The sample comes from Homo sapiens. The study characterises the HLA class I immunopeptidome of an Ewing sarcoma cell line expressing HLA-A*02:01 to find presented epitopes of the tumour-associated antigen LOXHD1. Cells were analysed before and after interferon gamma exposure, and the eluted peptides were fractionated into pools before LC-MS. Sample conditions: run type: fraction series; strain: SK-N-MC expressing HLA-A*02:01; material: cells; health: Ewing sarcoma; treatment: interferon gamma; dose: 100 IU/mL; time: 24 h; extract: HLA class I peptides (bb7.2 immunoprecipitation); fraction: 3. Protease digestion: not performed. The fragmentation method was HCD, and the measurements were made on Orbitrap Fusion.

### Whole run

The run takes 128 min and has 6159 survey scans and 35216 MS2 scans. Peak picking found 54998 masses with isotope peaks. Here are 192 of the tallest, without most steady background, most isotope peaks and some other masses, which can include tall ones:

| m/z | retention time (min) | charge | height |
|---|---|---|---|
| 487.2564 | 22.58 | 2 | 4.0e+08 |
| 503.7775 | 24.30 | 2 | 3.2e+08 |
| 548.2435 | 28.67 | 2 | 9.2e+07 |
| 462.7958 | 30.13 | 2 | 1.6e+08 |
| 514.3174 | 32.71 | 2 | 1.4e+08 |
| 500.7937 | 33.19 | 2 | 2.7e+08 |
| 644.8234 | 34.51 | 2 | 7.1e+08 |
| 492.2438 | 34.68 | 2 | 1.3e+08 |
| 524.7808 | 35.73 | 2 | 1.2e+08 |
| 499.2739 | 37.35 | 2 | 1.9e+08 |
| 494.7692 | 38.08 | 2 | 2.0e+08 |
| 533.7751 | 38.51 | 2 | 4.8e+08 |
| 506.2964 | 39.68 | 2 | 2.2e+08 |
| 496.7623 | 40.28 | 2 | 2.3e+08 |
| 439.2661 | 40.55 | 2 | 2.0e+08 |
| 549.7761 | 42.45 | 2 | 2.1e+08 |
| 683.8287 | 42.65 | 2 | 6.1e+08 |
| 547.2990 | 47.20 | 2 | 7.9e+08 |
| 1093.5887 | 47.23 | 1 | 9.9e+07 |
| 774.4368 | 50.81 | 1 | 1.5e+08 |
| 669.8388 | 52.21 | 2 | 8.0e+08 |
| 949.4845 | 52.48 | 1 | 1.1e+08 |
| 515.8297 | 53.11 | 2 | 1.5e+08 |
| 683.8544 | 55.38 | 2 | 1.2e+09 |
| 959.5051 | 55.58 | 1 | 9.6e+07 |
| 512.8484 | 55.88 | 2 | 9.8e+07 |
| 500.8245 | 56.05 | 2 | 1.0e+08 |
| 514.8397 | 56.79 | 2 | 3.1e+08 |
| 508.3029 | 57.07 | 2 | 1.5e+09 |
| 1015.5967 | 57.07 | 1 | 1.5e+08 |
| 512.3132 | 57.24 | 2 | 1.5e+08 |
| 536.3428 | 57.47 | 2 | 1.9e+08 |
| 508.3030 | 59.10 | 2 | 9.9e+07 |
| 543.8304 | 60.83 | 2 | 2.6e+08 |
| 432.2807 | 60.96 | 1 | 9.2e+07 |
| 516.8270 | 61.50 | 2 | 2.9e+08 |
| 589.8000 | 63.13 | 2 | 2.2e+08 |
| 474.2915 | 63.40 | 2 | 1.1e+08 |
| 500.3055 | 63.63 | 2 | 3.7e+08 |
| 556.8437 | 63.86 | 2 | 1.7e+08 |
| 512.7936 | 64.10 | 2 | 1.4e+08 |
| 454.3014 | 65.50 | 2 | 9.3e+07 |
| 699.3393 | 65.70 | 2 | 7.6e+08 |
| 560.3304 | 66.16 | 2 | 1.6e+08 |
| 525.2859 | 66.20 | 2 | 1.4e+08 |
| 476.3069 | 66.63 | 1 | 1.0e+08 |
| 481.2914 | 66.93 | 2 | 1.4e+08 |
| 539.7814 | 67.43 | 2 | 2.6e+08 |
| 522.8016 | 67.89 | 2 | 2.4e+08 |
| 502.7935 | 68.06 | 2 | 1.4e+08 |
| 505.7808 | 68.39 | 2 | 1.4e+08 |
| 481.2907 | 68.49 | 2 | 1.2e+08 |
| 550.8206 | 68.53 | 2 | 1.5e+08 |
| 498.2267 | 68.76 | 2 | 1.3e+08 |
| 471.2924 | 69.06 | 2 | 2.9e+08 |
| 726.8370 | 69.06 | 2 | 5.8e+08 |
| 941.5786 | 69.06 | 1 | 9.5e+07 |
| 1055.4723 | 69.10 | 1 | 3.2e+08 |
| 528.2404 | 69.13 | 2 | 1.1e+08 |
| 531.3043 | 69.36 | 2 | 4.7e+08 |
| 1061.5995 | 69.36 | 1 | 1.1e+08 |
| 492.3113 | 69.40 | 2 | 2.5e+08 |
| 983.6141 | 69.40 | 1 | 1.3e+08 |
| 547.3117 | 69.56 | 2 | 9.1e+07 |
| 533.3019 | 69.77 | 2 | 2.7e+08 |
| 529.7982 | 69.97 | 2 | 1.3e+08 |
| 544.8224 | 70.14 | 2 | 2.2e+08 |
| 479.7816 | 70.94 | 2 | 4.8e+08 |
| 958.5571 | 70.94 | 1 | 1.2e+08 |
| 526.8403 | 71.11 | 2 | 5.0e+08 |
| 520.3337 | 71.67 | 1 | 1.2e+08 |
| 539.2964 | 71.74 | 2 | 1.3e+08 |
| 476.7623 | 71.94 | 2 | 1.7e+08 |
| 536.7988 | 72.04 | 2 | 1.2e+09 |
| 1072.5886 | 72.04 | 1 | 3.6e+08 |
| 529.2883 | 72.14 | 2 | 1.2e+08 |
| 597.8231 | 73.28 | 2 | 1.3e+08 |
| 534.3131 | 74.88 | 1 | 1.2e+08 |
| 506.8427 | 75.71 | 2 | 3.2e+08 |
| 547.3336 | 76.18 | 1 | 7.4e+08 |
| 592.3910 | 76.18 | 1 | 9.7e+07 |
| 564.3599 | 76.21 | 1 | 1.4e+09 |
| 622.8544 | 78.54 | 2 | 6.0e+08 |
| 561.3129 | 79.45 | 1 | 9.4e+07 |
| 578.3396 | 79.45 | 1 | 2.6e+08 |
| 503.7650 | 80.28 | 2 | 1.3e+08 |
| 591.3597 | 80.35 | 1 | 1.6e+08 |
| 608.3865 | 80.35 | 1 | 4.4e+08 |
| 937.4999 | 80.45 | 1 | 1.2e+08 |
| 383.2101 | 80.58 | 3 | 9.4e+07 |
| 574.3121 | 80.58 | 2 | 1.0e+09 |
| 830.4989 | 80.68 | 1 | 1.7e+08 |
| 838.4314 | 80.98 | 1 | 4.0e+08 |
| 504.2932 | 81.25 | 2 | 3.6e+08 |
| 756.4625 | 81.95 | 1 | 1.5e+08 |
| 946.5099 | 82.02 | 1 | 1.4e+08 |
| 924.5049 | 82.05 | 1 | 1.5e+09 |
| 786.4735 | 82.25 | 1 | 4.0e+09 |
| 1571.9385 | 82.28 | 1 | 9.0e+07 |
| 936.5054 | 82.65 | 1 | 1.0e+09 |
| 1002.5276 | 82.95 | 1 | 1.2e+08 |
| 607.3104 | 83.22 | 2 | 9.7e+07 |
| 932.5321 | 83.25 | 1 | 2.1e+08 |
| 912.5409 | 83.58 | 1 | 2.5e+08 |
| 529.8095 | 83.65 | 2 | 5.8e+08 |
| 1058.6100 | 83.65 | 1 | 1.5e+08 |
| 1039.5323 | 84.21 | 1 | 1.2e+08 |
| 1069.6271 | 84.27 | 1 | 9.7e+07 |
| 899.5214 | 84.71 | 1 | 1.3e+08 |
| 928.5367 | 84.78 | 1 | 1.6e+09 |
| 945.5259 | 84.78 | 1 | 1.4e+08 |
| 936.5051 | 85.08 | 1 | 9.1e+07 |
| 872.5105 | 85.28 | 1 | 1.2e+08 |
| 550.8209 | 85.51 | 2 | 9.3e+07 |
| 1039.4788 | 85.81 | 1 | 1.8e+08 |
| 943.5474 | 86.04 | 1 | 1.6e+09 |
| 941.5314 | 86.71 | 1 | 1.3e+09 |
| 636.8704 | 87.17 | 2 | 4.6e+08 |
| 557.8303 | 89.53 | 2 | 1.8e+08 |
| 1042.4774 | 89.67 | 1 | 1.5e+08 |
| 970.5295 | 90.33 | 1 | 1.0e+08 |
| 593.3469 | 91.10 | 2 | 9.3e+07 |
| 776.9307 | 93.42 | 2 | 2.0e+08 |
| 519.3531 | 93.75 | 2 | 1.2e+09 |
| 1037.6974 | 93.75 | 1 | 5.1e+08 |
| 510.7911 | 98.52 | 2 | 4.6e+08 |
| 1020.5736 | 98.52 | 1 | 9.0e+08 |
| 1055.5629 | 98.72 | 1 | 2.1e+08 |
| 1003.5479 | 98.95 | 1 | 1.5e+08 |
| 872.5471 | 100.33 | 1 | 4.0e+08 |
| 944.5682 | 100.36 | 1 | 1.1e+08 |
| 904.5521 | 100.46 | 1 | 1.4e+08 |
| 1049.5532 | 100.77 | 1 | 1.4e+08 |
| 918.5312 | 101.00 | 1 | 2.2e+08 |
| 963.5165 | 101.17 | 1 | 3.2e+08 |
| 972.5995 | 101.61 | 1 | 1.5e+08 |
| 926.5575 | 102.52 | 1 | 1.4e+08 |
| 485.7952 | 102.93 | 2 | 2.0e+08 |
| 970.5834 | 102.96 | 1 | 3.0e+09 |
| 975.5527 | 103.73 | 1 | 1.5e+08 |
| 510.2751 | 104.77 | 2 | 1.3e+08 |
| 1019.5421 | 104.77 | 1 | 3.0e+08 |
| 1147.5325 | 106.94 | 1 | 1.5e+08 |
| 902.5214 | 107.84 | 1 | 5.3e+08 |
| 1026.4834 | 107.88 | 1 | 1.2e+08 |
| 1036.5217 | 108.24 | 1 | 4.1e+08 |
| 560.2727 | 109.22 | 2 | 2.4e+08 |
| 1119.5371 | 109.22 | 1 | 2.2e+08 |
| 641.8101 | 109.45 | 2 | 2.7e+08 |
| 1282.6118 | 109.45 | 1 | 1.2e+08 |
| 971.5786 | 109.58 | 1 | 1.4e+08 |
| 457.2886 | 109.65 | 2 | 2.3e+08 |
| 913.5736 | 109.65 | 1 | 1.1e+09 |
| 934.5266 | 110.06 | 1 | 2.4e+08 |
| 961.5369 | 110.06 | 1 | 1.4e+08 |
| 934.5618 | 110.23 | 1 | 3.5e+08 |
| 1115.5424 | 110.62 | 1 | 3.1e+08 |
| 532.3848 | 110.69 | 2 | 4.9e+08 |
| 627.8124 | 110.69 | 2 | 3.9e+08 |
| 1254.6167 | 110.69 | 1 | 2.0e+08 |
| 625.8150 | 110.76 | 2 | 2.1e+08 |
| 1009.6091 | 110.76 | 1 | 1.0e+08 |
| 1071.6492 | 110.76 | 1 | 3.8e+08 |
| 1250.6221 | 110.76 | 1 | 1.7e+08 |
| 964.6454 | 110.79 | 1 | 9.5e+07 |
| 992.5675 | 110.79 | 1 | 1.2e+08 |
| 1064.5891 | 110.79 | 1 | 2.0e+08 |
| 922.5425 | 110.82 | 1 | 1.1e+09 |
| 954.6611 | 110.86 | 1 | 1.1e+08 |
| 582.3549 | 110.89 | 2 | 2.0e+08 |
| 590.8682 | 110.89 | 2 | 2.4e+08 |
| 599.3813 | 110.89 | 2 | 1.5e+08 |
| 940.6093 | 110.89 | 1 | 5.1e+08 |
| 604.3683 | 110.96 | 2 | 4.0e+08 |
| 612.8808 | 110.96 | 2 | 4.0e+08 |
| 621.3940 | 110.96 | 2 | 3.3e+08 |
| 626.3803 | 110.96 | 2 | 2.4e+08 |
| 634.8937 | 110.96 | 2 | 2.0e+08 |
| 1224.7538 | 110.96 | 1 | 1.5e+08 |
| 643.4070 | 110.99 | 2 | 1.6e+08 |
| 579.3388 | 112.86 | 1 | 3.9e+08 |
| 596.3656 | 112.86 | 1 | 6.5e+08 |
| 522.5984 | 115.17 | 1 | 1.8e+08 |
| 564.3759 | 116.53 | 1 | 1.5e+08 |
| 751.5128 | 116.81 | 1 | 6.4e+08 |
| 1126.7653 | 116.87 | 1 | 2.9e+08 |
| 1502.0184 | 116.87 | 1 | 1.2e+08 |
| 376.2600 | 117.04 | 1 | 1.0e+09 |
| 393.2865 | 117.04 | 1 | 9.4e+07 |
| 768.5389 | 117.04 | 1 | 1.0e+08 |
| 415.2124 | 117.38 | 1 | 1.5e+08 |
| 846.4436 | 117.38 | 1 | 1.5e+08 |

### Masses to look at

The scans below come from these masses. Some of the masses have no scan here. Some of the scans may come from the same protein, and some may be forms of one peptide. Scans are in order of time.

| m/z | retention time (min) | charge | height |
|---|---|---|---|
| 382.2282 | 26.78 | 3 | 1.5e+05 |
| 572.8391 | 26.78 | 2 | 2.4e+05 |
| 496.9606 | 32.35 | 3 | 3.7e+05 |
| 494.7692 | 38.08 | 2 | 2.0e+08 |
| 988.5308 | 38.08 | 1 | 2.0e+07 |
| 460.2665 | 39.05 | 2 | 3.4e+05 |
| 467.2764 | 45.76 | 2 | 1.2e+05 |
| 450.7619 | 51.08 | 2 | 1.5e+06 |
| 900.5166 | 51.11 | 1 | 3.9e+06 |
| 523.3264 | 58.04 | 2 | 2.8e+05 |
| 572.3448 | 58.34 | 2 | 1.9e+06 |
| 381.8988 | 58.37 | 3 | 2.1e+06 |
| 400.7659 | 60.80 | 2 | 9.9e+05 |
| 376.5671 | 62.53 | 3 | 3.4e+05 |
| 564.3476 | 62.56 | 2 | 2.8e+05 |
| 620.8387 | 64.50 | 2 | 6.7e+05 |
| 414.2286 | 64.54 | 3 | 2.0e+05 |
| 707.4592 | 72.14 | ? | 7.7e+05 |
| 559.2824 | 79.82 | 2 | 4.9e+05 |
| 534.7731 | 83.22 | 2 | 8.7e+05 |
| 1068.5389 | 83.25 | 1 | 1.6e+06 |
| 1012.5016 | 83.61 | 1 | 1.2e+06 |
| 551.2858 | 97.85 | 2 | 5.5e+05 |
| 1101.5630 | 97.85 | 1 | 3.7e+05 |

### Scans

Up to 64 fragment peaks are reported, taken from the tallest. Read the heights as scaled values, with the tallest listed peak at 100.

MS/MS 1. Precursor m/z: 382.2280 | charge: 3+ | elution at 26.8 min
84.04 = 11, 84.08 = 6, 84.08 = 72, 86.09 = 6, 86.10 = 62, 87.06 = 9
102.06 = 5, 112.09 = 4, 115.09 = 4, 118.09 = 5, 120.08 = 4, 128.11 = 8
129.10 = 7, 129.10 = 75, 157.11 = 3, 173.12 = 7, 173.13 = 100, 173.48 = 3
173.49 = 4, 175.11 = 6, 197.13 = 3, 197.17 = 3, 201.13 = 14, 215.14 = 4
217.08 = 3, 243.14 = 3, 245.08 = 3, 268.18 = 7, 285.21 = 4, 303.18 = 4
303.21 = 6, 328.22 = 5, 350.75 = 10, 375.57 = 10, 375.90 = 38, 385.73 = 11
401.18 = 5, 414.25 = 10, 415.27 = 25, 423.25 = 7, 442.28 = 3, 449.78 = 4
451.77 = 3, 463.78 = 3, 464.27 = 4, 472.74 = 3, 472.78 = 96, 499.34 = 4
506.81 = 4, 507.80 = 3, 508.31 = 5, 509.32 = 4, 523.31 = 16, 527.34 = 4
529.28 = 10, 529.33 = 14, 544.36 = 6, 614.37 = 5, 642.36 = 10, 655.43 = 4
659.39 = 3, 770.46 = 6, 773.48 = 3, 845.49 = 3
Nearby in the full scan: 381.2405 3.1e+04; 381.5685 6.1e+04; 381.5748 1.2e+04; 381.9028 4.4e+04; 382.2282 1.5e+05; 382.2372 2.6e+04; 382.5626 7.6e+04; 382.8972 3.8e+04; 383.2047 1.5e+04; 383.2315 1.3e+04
Best candidate: SLDERKIKGV
Estimated confidence: 0.99
From: Interferon-induced protein 44 (IFI44, Q8TCB0)
Explained peaks: 118.09 -> y1, 175.11 -> y2, 303.21 -> y3, 350.75 -> y6(2+), 415.27 -> y7(2+), 472.78 -> y8(2+), 529.33 -> y9(2+), 201.13 -> b2, 463.78 -> y8-H2O(2+), 464.27 -> y8-NH3(2+), 173.13 -> a2, 217.08 -> int. DE-CO, 245.08 -> int. DE, 285.21 -> int. RK, 401.18 -> int. DER, 414.25 -> int. ERK, 527.34 -> int. ERKI, 529.28 -> int. DERK, 84.04 -> immonium E-H2O, 84.08 -> immonium K-NH3, 86.10 -> immonium L/I, 102.06 -> immonium E, 112.09 -> immonium R-NH3

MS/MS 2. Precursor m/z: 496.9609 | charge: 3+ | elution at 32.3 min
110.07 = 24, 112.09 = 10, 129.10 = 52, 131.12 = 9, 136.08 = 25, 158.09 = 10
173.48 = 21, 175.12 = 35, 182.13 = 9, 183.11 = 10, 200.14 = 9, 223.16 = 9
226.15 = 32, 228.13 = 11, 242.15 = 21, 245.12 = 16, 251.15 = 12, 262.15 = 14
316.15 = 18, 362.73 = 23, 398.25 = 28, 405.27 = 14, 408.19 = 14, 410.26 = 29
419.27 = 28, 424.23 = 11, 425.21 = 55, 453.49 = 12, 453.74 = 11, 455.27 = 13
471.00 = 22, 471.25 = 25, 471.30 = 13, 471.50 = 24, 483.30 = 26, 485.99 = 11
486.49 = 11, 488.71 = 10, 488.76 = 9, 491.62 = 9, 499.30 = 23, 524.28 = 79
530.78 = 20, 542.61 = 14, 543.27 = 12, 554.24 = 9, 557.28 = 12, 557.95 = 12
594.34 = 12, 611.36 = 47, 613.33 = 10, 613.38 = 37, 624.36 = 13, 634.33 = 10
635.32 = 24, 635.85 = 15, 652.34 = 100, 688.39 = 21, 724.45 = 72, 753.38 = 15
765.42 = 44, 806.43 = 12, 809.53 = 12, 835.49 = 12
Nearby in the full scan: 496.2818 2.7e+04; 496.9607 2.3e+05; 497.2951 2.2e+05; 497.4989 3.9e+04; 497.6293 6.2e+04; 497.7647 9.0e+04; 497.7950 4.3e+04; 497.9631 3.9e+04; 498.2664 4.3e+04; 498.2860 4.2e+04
Best candidate: IQRTPKIQVYSR
Estimated confidence: 0.99
From: Beta-2-microglobulin (B2M, P61769)
Explained peaks: 175.12 -> y1, 262.15 -> y2, 425.21 -> y3, 524.28 -> y4, 652.34 -> y5, 765.42 -> y6, 624.36 -> y10(2+), 688.39 -> y11(2+), 242.15 -> b2, 398.25 -> b3, 499.30 -> b4, 724.45 -> b6, 362.73 -> b6(2+), 419.27 -> b7(2+), 483.30 -> b8(2+), 158.09 -> y1-NH3, 245.12 -> y2-NH3, 408.19 -> y3-NH3, 634.33 -> y5-H2O, 635.32 -> y5-NH3, 410.26 -> b7-H2O(2+), 471.30 -> a4, 200.14 -> int. QV-CO, 226.15 -> int. PK, 228.13 -> int. QV, 112.09 -> immonium R-NH3, 136.08 -> immonium Y

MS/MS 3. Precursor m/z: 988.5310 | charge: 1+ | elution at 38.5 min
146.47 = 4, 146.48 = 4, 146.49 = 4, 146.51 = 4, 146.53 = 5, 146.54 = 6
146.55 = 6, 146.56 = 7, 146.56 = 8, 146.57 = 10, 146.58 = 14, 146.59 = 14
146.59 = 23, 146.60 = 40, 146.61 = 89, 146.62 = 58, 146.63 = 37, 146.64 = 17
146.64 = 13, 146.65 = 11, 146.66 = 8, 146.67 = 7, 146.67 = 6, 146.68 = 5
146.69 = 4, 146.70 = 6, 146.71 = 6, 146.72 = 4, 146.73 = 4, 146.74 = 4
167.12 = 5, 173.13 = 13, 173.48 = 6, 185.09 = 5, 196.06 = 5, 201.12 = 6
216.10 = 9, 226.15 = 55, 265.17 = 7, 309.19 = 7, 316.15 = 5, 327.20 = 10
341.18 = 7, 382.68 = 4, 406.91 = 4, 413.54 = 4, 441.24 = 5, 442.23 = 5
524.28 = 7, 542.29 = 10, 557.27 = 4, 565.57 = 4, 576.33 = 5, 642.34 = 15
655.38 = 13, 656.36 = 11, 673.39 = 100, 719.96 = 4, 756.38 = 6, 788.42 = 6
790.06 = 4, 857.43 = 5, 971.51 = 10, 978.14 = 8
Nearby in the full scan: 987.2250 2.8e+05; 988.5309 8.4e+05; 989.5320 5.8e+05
Best candidate: SLDPKTNTL
Estimated confidence: 0.99
From: Angio-associated migratory cell protein (AAMP, Q13685)
Explained peaks: 576.33 -> y5, 673.39 -> y6, 788.42 -> y7, 201.12 -> b2, 316.15 -> b3, 642.34 -> b6, 756.38 -> b7, 857.43 -> b8, 655.38 -> y6-H2O, 656.36 -> y6-NH3, 173.13 -> a2, 309.19 -> int. PKT-H2O, 327.20 -> int. PKT, 341.18 -> int. DPK, 441.24 -> int. PKTN, 442.23 -> int. DPKT, 542.29 -> int. PKTNT

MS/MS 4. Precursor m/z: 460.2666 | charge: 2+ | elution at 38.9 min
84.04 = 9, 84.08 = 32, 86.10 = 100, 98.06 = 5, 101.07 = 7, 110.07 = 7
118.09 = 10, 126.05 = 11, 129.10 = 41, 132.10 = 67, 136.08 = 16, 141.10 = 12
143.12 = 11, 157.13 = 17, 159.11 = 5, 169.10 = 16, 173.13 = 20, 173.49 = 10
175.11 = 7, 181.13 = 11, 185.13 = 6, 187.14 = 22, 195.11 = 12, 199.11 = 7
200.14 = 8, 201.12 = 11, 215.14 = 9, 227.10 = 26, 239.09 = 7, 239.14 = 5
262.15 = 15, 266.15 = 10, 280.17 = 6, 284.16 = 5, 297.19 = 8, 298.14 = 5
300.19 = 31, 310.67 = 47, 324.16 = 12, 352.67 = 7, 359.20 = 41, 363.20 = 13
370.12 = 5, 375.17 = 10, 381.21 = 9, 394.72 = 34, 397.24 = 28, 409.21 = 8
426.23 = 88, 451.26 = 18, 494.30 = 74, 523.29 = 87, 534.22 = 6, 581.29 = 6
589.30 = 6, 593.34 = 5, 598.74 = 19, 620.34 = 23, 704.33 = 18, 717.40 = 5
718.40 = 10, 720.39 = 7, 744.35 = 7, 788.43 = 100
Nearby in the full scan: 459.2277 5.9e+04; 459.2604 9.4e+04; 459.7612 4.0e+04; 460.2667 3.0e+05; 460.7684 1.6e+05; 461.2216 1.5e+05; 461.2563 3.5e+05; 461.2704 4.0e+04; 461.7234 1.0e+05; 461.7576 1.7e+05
Best candidate: KAPEPPPAL
Estimated confidence: 0.99
From: 3'-5' RNA helicase YTHDC2 (YTHDC2, Q9H6S0)
Explained peaks: 132.10 -> y1, 300.19 -> y3, 397.24 -> y4, 494.30 -> y5, 720.39 -> y7, 200.14 -> b2, 297.19 -> b3, 426.23 -> b4, 523.29 -> b5, 262.15 -> b5(2+), 620.34 -> b6, 310.67 -> b6(2+), 717.40 -> b7, 359.20 -> b7(2+), 788.43 -> b8, 394.72 -> b8(2+), 185.13 -> y2-H2O, 280.17 -> b3-NH3, 409.21 -> b4-NH3, 451.26 -> p-H2O(2+), 141.10 -> int. AP-CO, 169.10 -> int. AP, 195.11 -> int. PP, 199.11 -> int. PE-CO, 227.10 -> int. PE, 266.15 -> int. PPA, 298.14 -> int. APE, 324.16 -> int. PEP, 363.20 -> int. PPPA, 589.30 -> int. PEPPPA, 84.04 -> immonium E-H2O, 84.08 -> immonium K-NH3, 86.10 -> immonium L/I

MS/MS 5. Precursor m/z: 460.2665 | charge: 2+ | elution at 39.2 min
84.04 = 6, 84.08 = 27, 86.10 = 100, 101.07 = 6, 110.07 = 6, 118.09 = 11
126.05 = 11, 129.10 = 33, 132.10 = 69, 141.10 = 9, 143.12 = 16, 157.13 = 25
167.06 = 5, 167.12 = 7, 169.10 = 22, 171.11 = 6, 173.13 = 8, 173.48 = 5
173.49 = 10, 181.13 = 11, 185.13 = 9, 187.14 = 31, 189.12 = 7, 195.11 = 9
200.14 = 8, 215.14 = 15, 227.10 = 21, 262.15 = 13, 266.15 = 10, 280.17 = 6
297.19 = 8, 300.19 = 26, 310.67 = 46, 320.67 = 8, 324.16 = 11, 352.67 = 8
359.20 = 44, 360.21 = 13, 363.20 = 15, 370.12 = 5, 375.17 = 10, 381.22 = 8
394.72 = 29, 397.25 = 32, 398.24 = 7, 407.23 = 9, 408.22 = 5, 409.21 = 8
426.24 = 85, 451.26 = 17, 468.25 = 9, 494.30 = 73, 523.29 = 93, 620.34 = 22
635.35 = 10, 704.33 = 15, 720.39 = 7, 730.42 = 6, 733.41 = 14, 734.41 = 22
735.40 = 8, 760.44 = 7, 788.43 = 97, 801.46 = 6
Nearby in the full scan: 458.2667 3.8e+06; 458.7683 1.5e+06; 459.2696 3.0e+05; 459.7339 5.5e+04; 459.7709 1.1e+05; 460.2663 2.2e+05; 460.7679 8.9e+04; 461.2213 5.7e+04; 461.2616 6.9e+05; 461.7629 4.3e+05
Same precursor as scan 4 and at about the same time. Recurring here: that scan's b7(2+), b8, b8(2+), y1, y3, y4, y5 and y7.
Best candidate: KAPEPPPAL
Estimated confidence: 0.99
From: 3'-5' RNA helicase YTHDC2 (YTHDC2, Q9H6S0)
Explained peaks: 132.10 -> y1, 300.19 -> y3, 397.25 -> y4, 494.30 -> y5, 720.39 -> y7, 200.14 -> b2, 297.19 -> b3, 426.24 -> b4, 523.29 -> b5, 262.15 -> b5(2+), 620.34 -> b6, 310.67 -> b6(2+), 359.20 -> b7(2+), 788.43 -> b8, 394.72 -> b8(2+), 185.13 -> y2-H2O, 280.17 -> b3-NH3, 408.22 -> b4-H2O, 409.21 -> b4-NH3, 398.24 -> a4, 760.44 -> a8, 451.26 -> p-H2O(2+), 141.10 -> int. AP-CO, 167.12 -> int. PP-CO, 169.10 -> int. AP, 195.11 -> int. PP, 227.10 -> int. PE, 266.15 -> int. PPA, 324.16 -> int. PEP, 363.20 -> int. PPPA, 84.04 -> immonium E-H2O, 84.08 -> immonium K-NH3, 86.10 -> immonium L/I

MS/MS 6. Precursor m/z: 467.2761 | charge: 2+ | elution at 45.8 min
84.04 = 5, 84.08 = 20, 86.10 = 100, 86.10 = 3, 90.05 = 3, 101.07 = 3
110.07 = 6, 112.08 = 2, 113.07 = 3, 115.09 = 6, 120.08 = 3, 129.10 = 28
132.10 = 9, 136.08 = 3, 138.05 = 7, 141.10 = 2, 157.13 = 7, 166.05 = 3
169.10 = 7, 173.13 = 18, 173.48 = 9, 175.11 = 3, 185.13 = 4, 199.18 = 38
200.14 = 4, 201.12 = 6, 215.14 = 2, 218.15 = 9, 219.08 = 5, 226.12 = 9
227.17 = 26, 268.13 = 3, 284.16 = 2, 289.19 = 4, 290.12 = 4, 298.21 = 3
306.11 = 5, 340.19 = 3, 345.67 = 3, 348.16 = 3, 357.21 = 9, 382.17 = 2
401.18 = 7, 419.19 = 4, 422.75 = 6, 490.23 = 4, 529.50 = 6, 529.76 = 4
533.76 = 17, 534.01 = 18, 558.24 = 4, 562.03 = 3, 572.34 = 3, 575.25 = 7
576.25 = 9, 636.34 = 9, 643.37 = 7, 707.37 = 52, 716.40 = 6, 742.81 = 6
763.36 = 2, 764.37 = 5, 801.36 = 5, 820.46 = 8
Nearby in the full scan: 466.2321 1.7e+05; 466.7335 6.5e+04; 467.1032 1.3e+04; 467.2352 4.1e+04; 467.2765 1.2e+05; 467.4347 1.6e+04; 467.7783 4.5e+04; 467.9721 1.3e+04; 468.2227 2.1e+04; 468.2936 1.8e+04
Best candidate: LLASM[Oxidation]LAKA
Estimated confidence: 0.99
From: Phosphoribosyl pyrophosphate synthase-associated protein 1 (PRPSAP1, Q14558)
Explained peaks: 90.05 -> y1, 218.15 -> y2, 289.19 -> y3, 636.34 -> y6, 707.37 -> y7, 820.46 -> y8, 227.17 -> b2, 298.21 -> b3, 716.40 -> b7, 422.75 -> b8(2+), 200.14 -> y2-H2O, 201.12 -> y2-NH3, 572.34 -> y6-CH4SO, 643.37 -> y7-CH4SO, 199.18 -> a2, 157.13 -> int. LA-CO, 185.13 -> int. LA, 306.11 -> int. ASM[Oxidation], 348.16 -> int. SM[Oxidation]L, 419.19 -> int. LASM[Oxidation], 84.08 -> immonium K-NH3, 86.10 -> immonium L/I

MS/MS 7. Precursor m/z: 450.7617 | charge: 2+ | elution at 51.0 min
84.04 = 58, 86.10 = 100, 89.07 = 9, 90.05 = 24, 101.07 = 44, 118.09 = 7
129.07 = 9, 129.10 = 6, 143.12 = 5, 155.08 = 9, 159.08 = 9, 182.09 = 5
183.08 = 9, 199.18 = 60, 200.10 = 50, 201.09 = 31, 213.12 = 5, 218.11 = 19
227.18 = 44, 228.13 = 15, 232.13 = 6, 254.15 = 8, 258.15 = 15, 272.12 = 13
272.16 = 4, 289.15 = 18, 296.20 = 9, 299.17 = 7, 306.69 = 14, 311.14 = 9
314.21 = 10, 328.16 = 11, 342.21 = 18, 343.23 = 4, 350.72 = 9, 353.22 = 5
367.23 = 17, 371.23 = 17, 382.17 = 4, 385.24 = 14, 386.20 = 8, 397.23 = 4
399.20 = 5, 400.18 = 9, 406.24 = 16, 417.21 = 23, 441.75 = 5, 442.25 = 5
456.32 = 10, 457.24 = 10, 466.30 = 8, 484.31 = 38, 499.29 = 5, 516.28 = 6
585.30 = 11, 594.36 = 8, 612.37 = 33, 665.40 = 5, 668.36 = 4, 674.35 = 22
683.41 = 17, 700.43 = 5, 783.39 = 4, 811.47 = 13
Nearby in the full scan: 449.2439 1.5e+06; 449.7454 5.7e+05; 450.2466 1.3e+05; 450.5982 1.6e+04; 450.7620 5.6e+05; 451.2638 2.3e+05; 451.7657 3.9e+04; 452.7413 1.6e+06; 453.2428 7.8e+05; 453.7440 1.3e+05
Best candidate: LLSAVQAQA
Estimated confidence: 0.99
From: Acyl-CoA (8-3)-desaturase (FADS1, O60427)
Explained peaks: 90.05 -> y1, 218.11 -> y2, 289.15 -> y3, 417.21 -> y4, 516.28 -> y5, 674.35 -> y7, 227.18 -> b2, 314.21 -> b3, 385.24 -> b4, 484.31 -> b5, 612.37 -> b6, 683.41 -> b7, 811.47 -> b8, 200.10 -> y2-H2O, 201.09 -> y2-NH3, 272.12 -> y3-NH3, 399.20 -> y4-H2O, 400.18 -> y4-NH3, 296.20 -> b3-H2O, 367.23 -> b4-H2O, 466.30 -> b5-H2O, 594.36 -> b6-H2O, 665.40 -> b7-H2O, 199.18 -> a2, 456.32 -> a5, 441.75 -> p-H2O(2+), 442.25 -> p-NH3(2+), 159.08 -> int. SA, 228.13 -> int. VQ, 254.15 -> int. LSA-H2O, 258.15 -> int. SAV, 272.16 -> int. LSA, 299.17 -> int. AVQ, 328.16 -> int. QAQ, 371.23 -> int. LSAV, 386.20 -> int. SAVQ, 84.04 -> immonium Q-NH3, 86.10 -> immonium L/I, 101.07 -> immonium Q

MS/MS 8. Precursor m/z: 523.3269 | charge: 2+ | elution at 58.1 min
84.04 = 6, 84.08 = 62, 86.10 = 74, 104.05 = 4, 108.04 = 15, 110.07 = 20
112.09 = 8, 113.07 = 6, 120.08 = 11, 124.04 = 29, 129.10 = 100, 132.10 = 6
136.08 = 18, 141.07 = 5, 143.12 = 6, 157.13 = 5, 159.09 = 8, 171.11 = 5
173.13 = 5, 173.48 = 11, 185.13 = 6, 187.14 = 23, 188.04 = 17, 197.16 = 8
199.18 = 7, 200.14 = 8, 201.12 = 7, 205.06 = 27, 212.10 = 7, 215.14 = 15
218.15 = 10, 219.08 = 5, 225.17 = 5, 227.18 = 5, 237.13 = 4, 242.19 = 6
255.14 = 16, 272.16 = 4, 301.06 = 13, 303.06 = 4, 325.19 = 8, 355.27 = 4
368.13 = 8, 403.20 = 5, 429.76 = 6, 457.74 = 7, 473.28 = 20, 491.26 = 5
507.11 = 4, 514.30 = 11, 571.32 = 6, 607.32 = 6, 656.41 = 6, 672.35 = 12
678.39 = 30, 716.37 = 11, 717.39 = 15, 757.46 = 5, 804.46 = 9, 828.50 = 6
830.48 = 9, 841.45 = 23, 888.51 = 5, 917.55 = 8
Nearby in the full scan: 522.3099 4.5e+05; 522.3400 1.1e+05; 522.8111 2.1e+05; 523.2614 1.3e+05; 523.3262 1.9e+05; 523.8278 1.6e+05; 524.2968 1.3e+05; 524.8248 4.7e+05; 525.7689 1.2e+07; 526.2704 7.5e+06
Best candidate: KLLASMLAKA
Estimated confidence: 0.99
From: Phosphoribosyl pyrophosphate synthase-associated protein 1 (PRPSAP1, Q14558)
Explained peaks: 218.15 -> y2, 804.46 -> y8, 917.55 -> y9, 242.19 -> b2, 355.27 -> b3, 757.46 -> b7, 828.50 -> b8, 200.14 -> y2-H2O, 201.12 -> y2-NH3, 272.16 -> y3-NH3, 84.08 -> immonium K-NH3, 86.10 -> immonium L/I, 104.05 -> immonium M

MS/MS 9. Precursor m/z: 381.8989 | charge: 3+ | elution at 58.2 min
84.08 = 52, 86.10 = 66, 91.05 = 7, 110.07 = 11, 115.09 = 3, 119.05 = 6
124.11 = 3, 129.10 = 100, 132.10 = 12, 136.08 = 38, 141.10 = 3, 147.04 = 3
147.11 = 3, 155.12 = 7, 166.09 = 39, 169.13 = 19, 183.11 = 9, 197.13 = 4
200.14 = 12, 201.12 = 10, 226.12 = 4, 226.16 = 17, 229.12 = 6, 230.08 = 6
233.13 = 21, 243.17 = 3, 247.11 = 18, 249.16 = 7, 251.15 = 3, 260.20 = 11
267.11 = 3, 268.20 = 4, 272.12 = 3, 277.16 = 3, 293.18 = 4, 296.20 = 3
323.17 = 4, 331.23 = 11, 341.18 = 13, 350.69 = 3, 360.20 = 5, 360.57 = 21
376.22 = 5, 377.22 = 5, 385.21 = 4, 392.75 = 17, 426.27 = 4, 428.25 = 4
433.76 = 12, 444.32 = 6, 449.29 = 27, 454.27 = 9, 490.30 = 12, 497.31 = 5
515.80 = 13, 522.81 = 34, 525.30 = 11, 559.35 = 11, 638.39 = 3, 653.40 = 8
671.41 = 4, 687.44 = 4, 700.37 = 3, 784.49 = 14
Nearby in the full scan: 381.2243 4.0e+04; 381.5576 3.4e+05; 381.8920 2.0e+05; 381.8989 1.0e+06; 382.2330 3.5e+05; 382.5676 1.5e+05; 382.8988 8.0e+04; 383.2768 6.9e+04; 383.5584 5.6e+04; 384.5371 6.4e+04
Best candidate: VM[Oxidation]LPKDIAKL
Estimated confidence: 0.99
From: Cyclin-dependent kinases regulatory subunit 1 (CKS1B, P61024)
Explained peaks: 132.10 -> y1, 260.20 -> y2, 331.23 -> y3, 444.32 -> y4, 559.35 -> y5, 687.44 -> y6, 784.49 -> y7, 392.75 -> y7(2+), 449.29 -> y8(2+), 522.81 -> y9(2+), 247.11 -> b2, 360.20 -> b3, 293.18 -> b5(2+), 700.37 -> b6, 350.69 -> b6(2+), 243.17 -> y2-NH3, 183.11 -> b2-CH4SO, 296.20 -> b3-CH4SO, 360.57 -> p-CH4SO(3+), 376.22 -> p-NH3(3+), 341.18 -> int. PKD, 428.25 -> int. KDIA, 454.27 -> int. LPKD, 525.30 -> int. PKDIA, 653.40 -> int. PKDIAK, 84.08 -> immonium K-NH3, 86.10 -> immonium L/I

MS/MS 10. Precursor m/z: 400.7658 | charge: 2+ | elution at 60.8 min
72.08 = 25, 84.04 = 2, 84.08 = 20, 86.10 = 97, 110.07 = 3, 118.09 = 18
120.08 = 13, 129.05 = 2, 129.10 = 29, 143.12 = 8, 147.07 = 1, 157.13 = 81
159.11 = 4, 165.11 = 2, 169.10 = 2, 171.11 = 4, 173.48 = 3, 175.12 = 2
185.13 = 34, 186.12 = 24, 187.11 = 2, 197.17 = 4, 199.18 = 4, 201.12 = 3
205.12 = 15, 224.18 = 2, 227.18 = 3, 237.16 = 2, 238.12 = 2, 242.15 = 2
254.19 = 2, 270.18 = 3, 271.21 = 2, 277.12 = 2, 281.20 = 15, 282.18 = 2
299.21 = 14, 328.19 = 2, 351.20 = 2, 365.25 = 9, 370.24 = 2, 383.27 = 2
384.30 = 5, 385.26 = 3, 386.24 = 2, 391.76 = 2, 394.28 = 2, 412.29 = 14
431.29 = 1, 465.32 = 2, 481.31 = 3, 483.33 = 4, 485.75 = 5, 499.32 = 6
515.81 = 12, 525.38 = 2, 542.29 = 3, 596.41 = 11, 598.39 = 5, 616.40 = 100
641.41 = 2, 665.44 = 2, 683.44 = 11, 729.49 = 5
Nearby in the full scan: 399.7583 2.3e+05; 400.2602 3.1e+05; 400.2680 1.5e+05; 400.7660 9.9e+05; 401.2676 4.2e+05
Best candidate: ALGKILSV
Estimated confidence: 0.99
From: Acyl-CoA (8-3)-desaturase (FADS1, O60427)
Explained peaks: 118.09 -> y1, 205.12 -> y2, 431.29 -> y4, 616.40 -> y6, 729.49 -> y7, 365.25 -> y7(2+), 185.13 -> b2, 242.15 -> b3, 370.24 -> b4, 483.33 -> b5, 596.41 -> b6, 683.44 -> b7, 187.11 -> y2-H2O, 598.39 -> y6-H2O, 465.32 -> b5-H2O, 665.44 -> b7-H2O, 157.13 -> a2, 391.76 -> p-H2O(2+), 143.12 -> int. LG-CO, 171.11 -> int. LG, 186.12 -> int. GK, 199.18 -> int. IL-CO, 201.12 -> int. LS, 227.18 -> int. IL, 299.21 -> int. LGK, 412.29 -> int. LGKI, 72.08 -> immonium V, 84.08 -> immonium K-NH3, 86.10 -> immonium L/I

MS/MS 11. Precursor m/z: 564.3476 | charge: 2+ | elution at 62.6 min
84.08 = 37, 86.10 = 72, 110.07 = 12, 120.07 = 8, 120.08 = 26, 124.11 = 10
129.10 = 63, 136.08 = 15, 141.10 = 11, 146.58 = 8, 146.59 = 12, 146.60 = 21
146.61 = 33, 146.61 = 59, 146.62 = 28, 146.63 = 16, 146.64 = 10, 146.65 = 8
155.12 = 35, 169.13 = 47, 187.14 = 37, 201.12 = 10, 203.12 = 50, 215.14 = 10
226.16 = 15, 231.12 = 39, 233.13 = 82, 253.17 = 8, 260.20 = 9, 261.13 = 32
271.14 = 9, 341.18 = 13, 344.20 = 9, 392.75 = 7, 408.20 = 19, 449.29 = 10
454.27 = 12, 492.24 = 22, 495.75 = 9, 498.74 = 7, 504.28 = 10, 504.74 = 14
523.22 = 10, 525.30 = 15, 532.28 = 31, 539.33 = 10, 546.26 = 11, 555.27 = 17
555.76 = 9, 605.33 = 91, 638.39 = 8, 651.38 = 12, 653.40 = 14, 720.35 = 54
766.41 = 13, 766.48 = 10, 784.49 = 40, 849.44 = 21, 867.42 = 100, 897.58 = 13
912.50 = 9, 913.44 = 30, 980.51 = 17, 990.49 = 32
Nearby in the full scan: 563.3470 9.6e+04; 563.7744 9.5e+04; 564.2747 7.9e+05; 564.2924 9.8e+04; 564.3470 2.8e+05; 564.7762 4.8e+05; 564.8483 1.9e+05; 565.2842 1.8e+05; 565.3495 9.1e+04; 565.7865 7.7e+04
Compared with scan 9, this peptide measures about 15.99 Da lighter. The peaks in common include that scan's y2, y7, y7(2+) and y8(2+). Shifted by that mass: that scan's b2 to 231.12, b3 to 344.20.
Best candidate: VMLPKDIAKL
Estimated confidence: 0.90
From: Cyclin-dependent kinases regulatory subunit 1 (CKS1B, P61024)
Explained peaks: 260.20 -> y2, 784.49 -> y7, 392.75 -> y7(2+), 897.58 -> y8, 449.29 -> y8(2+), 231.12 -> b2, 344.20 -> b3, 766.48 -> y7-H2O, 203.12 -> a2, 84.08 -> immonium K-NH3, 86.10 -> immonium L/I
Likely co-fragmented peptide: M[Oxidation]LFDIREST/2 at m/z 564.27, with 120.07 -> y1, 261.13 -> b2, 408.20 -> b3, 492.24 -> y4, 523.22 -> b4, 605.33 -> y5, 720.35 -> y6, 867.42 -> y7, 980.51 -> y8

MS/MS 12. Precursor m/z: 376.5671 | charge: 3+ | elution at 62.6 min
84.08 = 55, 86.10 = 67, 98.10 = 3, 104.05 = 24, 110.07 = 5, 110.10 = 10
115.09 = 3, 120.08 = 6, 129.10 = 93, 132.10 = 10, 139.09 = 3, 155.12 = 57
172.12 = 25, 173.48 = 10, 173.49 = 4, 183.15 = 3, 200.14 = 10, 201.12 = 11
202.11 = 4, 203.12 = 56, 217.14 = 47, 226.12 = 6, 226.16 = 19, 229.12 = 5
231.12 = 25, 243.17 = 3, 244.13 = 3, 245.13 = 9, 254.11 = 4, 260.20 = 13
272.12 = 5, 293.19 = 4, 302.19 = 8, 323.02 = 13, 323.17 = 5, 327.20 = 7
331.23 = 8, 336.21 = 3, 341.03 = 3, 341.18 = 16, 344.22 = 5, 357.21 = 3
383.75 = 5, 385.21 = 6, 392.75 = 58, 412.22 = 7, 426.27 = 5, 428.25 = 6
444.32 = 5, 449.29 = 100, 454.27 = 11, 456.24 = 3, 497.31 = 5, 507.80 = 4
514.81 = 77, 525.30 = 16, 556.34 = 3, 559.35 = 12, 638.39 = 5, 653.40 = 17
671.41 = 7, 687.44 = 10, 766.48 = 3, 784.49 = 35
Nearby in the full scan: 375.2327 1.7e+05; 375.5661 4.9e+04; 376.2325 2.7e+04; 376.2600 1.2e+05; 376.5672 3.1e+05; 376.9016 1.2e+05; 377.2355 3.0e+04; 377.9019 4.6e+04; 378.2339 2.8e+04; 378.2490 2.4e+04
Same neutral mass as scan 11, at another charge and at about the same time. Recurring here: that scan's b2, y2, y7, y7(2+) and y8(2+).
Best candidate: VMLPKDIAKL
Estimated confidence: 0.99
From: Cyclin-dependent kinases regulatory subunit 1 (CKS1B, P61024)
Explained peaks: 132.10 -> y1, 260.20 -> y2, 331.23 -> y3, 444.32 -> y4, 559.35 -> y5, 687.44 -> y6, 344.22 -> y6(2+), 784.49 -> y7, 392.75 -> y7(2+), 449.29 -> y8(2+), 514.81 -> y9(2+), 231.12 -> b2, 243.17 -> y2-NH3, 766.48 -> y7-H2O, 383.75 -> y7-H2O(2+), 203.12 -> a2, 200.14 -> int. AK, 201.12 -> int. DI-CO, 217.14 -> int. ML-CO, 226.16 -> int. PK, 229.12 -> int. DI, 244.13 -> int. KD, 245.13 -> int. ML, 341.18 -> int. PKD, 357.21 -> int. KDI, 428.25 -> int. KDIA, 454.27 -> int. LPKD, 525.30 -> int. PKDIA, 653.40 -> int. PKDIAK, 84.08 -> immonium K-NH3, 86.10 -> immonium L/I, 104.05 -> immonium M

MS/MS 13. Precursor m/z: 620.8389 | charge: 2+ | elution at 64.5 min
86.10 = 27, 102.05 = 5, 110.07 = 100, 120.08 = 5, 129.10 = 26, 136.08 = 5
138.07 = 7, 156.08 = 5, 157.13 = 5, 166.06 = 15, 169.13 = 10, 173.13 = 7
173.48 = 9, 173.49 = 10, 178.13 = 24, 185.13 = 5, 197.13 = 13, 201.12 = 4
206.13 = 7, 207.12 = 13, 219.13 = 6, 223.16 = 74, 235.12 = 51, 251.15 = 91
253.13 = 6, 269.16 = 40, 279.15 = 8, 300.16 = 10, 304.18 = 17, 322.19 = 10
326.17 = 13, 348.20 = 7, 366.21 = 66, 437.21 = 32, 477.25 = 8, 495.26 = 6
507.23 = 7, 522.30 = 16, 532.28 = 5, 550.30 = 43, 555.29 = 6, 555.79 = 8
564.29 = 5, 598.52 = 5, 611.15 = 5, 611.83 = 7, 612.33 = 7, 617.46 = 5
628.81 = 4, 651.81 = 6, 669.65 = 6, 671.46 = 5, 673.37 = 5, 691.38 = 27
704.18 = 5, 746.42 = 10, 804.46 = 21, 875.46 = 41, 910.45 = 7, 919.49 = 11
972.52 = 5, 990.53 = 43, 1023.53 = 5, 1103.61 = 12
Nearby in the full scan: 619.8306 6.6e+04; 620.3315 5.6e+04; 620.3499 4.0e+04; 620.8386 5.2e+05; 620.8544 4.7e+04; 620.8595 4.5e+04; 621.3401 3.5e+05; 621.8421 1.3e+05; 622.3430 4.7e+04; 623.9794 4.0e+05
Best candidate: HLADLPVEPHL
Estimated confidence: 0.99
From: 3'-5' RNA helicase YTHDC2 (YTHDC2, Q9H6S0)
Explained peaks: 269.16 -> y2, 366.21 -> y3, 495.26 -> y4, 691.38 -> y6, 804.46 -> y7, 919.49 -> y8, 990.53 -> y9, 1103.61 -> y10, 251.15 -> b2, 322.19 -> b3, 437.21 -> b4, 550.30 -> b5, 746.42 -> b7, 875.46 -> b8, 972.52 -> b9, 555.29 -> b10(2+), 348.20 -> y3-H2O, 477.25 -> y4-H2O, 673.37 -> y6-H2O, 304.18 -> b3-H2O, 532.28 -> b5-H2O, 223.16 -> a2, 522.30 -> a5, 611.83 -> p-H2O(2+), 157.13 -> int. LA-CO, 169.13 -> int. PV-CO, 185.13 -> int. LA, 197.13 -> int. PV, 207.12 -> int. PH-CO, 235.12 -> int. PH, 300.16 -> int. LAD, 326.17 -> int. DLP, 86.10 -> immonium L/I, 102.05 -> immonium E, 110.07 -> immonium H, 555.79 -> b10(2+) isotope, 612.33 -> p-H2O(2+) isotope

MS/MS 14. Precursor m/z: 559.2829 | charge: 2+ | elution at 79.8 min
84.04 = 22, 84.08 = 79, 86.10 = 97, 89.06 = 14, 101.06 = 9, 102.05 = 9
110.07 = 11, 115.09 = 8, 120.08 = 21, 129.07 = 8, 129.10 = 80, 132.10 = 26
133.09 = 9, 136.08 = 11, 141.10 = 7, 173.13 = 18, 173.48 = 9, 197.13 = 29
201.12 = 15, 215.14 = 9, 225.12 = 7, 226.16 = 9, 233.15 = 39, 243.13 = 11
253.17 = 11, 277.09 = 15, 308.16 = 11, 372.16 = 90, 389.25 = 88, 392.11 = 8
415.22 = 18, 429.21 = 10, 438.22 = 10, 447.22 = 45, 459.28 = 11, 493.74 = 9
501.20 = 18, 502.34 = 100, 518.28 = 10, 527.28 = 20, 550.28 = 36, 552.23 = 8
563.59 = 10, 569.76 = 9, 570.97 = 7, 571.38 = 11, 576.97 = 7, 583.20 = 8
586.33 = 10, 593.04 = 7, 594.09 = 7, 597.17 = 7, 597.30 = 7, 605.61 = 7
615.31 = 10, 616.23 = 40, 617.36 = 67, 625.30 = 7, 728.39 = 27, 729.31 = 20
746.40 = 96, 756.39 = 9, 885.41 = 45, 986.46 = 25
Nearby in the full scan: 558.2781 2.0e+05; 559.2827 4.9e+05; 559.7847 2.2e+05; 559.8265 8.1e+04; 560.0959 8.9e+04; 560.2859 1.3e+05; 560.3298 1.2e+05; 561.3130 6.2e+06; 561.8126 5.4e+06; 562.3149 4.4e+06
Best candidate: [Gln->pyro-Glu]-QIM[Oxidation]EDLRTL
Estimated confidence: 0.99
From: Sin3 histone deacetylase corepressor complex component SDS3 (SUDS3, Q9H7L9)
Explained peaks: 132.10 -> y1, 233.15 -> y2, 389.25 -> y3, 502.34 -> y4, 617.36 -> y5, 746.40 -> y6, 447.22 -> y7(2+), 225.12 -> b2, 372.16 -> b3, 501.20 -> b4, 616.23 -> b5, 729.31 -> b6, 885.41 -> b7, 986.46 -> b8, 493.74 -> b8(2+), 215.14 -> y2-H2O, 728.39 -> y6-H2O, 415.22 -> y7-CH4SO(2+), 438.22 -> y7-H2O(2+), 308.16 -> b3-CH4SO, 552.23 -> b5-CH4SO, 84.04 -> a1, 197.13 -> a2, 527.28 -> p-CH4SO(2+), 550.28 -> p-H2O(2+), 277.09 -> int. M[Oxidation]E, 392.11 -> int. M[Oxidation]ED, 86.10 -> immonium L/I, 102.05 -> immonium E

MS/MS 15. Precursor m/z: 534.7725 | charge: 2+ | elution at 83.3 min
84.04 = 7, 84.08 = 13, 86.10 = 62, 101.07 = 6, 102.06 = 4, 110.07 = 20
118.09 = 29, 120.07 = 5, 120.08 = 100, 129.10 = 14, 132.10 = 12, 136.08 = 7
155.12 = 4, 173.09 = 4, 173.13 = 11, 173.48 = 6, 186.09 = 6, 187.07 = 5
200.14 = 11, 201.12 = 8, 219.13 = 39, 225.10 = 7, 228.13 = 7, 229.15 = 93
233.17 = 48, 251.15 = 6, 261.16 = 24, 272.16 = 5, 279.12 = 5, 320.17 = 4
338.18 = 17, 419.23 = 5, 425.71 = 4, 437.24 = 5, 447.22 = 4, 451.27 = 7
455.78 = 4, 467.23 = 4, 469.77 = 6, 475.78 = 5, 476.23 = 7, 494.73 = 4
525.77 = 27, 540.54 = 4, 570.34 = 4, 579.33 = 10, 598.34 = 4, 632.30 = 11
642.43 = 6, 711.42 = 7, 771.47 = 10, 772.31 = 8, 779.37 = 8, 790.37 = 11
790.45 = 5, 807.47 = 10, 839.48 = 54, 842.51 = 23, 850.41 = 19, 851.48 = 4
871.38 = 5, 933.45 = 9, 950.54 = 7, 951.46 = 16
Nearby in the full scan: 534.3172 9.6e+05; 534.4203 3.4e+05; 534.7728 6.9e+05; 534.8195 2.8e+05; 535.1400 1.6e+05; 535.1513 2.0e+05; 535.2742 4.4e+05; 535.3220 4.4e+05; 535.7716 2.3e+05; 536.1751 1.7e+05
Best candidate: FLGEGQFATV
Estimated confidence: 0.99
From: Cyclin-dependent kinase 7 (CDK7, P50613)
Explained peaks: 118.09 -> y1, 219.13 -> y2, 437.24 -> y4, 261.16 -> b2, 447.22 -> b4, 632.30 -> b6, 779.37 -> b7, 850.41 -> b8, 951.46 -> b9, 201.12 -> y2-H2O, 272.16 -> y3-H2O, 419.23 -> y4-H2O, 790.37 -> y8-H2O, 933.45 -> b9-H2O, 233.17 -> a2, 525.77 -> p-H2O(2+), 173.09 -> int. AT, 186.09 -> int. GQ, 187.07 -> int. GE, 84.04 -> immonium E-H2O, 86.10 -> immonium L/I, 101.07 -> immonium Q, 102.06 -> immonium E, 120.08 -> immonium F

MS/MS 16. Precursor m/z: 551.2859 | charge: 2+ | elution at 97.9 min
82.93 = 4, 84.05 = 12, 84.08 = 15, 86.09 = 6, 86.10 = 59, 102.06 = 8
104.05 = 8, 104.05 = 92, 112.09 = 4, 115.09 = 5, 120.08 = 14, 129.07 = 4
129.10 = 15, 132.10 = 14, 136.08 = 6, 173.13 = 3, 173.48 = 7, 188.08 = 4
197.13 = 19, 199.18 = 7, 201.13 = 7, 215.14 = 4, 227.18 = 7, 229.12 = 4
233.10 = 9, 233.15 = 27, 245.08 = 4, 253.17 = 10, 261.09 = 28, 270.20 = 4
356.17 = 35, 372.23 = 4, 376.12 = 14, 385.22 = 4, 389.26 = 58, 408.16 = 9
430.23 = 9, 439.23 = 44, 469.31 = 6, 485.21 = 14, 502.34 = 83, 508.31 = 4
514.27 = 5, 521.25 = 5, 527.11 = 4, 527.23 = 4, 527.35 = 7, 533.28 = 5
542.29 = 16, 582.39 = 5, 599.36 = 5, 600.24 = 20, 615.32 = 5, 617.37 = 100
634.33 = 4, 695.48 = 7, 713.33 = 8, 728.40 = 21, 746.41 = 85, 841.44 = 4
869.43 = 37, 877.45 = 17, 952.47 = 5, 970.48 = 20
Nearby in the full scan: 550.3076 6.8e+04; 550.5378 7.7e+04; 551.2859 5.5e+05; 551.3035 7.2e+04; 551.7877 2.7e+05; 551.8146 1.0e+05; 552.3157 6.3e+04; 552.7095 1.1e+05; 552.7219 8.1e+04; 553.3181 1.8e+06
Relative to scan 14, this peptide measures about 15.99 Da lighter. The peaks in common include scan 14's y1, y2, y3, y4, y5 and y6. Moved by the same mass: scan 14's b3 to 356.17, b4 to 485.21, b5 to 600.24, b6 to 713.33, b7 to 869.43.
Best candidate: [Gln->pyro-Glu]-QIMEDLRTL
Estimated confidence: 0.99
From: Sin3 histone deacetylase corepressor complex component SDS3 (SUDS3, Q9H7L9)
Explained peaks: 132.10 -> y1, 233.15 -> y2, 389.26 -> y3, 502.34 -> y4, 617.37 -> y5, 746.41 -> y6, 877.45 -> y7, 439.23 -> y7(2+), 356.17 -> b3, 485.21 -> b4, 600.24 -> b5, 713.33 -> b6, 869.43 -> b7, 970.48 -> b8, 215.14 -> y2-H2O, 372.23 -> y3-NH3, 599.36 -> y5-H2O, 728.40 -> y6-H2O, 430.23 -> y7-H2O(2+), 952.47 -> b8-H2O, 84.05 -> a1, 197.13 -> a2, 841.44 -> a7, 542.29 -> p-H2O(2+), 201.13 -> int. DL-CO, 229.12 -> int. DL, 233.10 -> int. ME-CO, 245.08 -> int. ED, 261.09 -> int. ME, 270.20 -> int. LR, 376.12 -> int. MED, 385.22 -> int. DLR, 514.27 -> int. EDLR, 86.10 -> immonium L/I, 102.06 -> immonium E, 104.05 -> immonium M, 112.09 -> immonium R-NH3
Likely co-fragmented peptide: ILLELLNQM[Oxidation]/2 at m/z 551.81, with 227.18 -> b2, 408.16 -> y3, 469.31 -> b4, 521.25 -> y4, 582.39 -> b5, 634.33 -> y5, 695.48 -> b6

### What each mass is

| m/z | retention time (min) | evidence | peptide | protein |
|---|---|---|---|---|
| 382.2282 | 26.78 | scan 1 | SLDERKIKGV | IFI44 |
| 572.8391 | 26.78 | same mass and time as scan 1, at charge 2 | SLDERKIKGV | IFI44 |
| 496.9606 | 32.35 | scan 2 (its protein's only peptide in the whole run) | IQRTPKIQVYSR | B2M (rests on one peptide) |
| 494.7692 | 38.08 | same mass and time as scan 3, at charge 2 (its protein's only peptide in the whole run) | SLDPKTNTL | AAMP (rests on one peptide) |
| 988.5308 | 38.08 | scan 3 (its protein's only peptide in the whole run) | SLDPKTNTL | AAMP (rests on one peptide) |
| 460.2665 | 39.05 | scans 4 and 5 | KAPEPPPAL | YTHDC2 |
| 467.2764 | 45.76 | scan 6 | LLASM[Oxidation]LAKA | PRPSAP1 |
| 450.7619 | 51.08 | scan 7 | LLSAVQAQA | FADS1 |
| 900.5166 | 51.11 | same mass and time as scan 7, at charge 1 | LLSAVQAQA | FADS1 |
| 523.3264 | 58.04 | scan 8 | KLLASMLAKA | PRPSAP1 |
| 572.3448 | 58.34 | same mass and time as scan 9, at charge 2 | VM[Oxidation]LPKDIAKL | CKS1B |
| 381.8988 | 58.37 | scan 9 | VM[Oxidation]LPKDIAKL | CKS1B |
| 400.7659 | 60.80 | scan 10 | ALGKILSV | FADS1 |
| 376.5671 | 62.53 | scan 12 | VMLPKDIAKL | CKS1B |
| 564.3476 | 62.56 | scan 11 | VMLPKDIAKL | CKS1B |
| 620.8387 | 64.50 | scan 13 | HLADLPVEPHL | YTHDC2 |
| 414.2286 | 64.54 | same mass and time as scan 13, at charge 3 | HLADLPVEPHL | YTHDC2 |
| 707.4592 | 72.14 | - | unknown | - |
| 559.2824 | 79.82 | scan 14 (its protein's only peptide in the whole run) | [Gln->pyro-Glu]-QIM[Oxidation]EDLRTL | SUDS3 (rests on one peptide) |
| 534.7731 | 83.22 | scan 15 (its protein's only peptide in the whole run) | FLGEGQFATV | CDK7 (rests on one peptide) |
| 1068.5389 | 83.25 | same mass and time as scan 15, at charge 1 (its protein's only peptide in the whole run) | FLGEGQFATV | CDK7 (rests on one peptide) |
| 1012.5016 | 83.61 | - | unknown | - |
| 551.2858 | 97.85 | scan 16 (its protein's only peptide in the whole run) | [Gln->pyro-Glu]-QIMEDLRTL | SUDS3 (rests on one peptide) |
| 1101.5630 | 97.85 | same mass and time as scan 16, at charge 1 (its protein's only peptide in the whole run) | [Gln->pyro-Glu]-QIMEDLRTL | SUDS3 (rests on one peptide) |

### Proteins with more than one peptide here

- Scans 4, 5 and 13: 2 peptides of 3'-5' RNA helicase YTHDC2 (YTHDC2, Q9H6S0). These scans cover residues 796-804 and 831-841 of its 1430 residues.
- Scans 6 and 8: 2 peptides of Phosphoribosyl pyrophosphate synthase-associated protein 1 (PRPSAP1, Q14558). These scans cover residues 116-125 of its 356 residues.
- Scans 7 and 10: 2 peptides of Acyl-CoA (8-3)-desaturase (FADS1, O60427). These scans cover residues 166-174 and 240-247 of its 444 residues.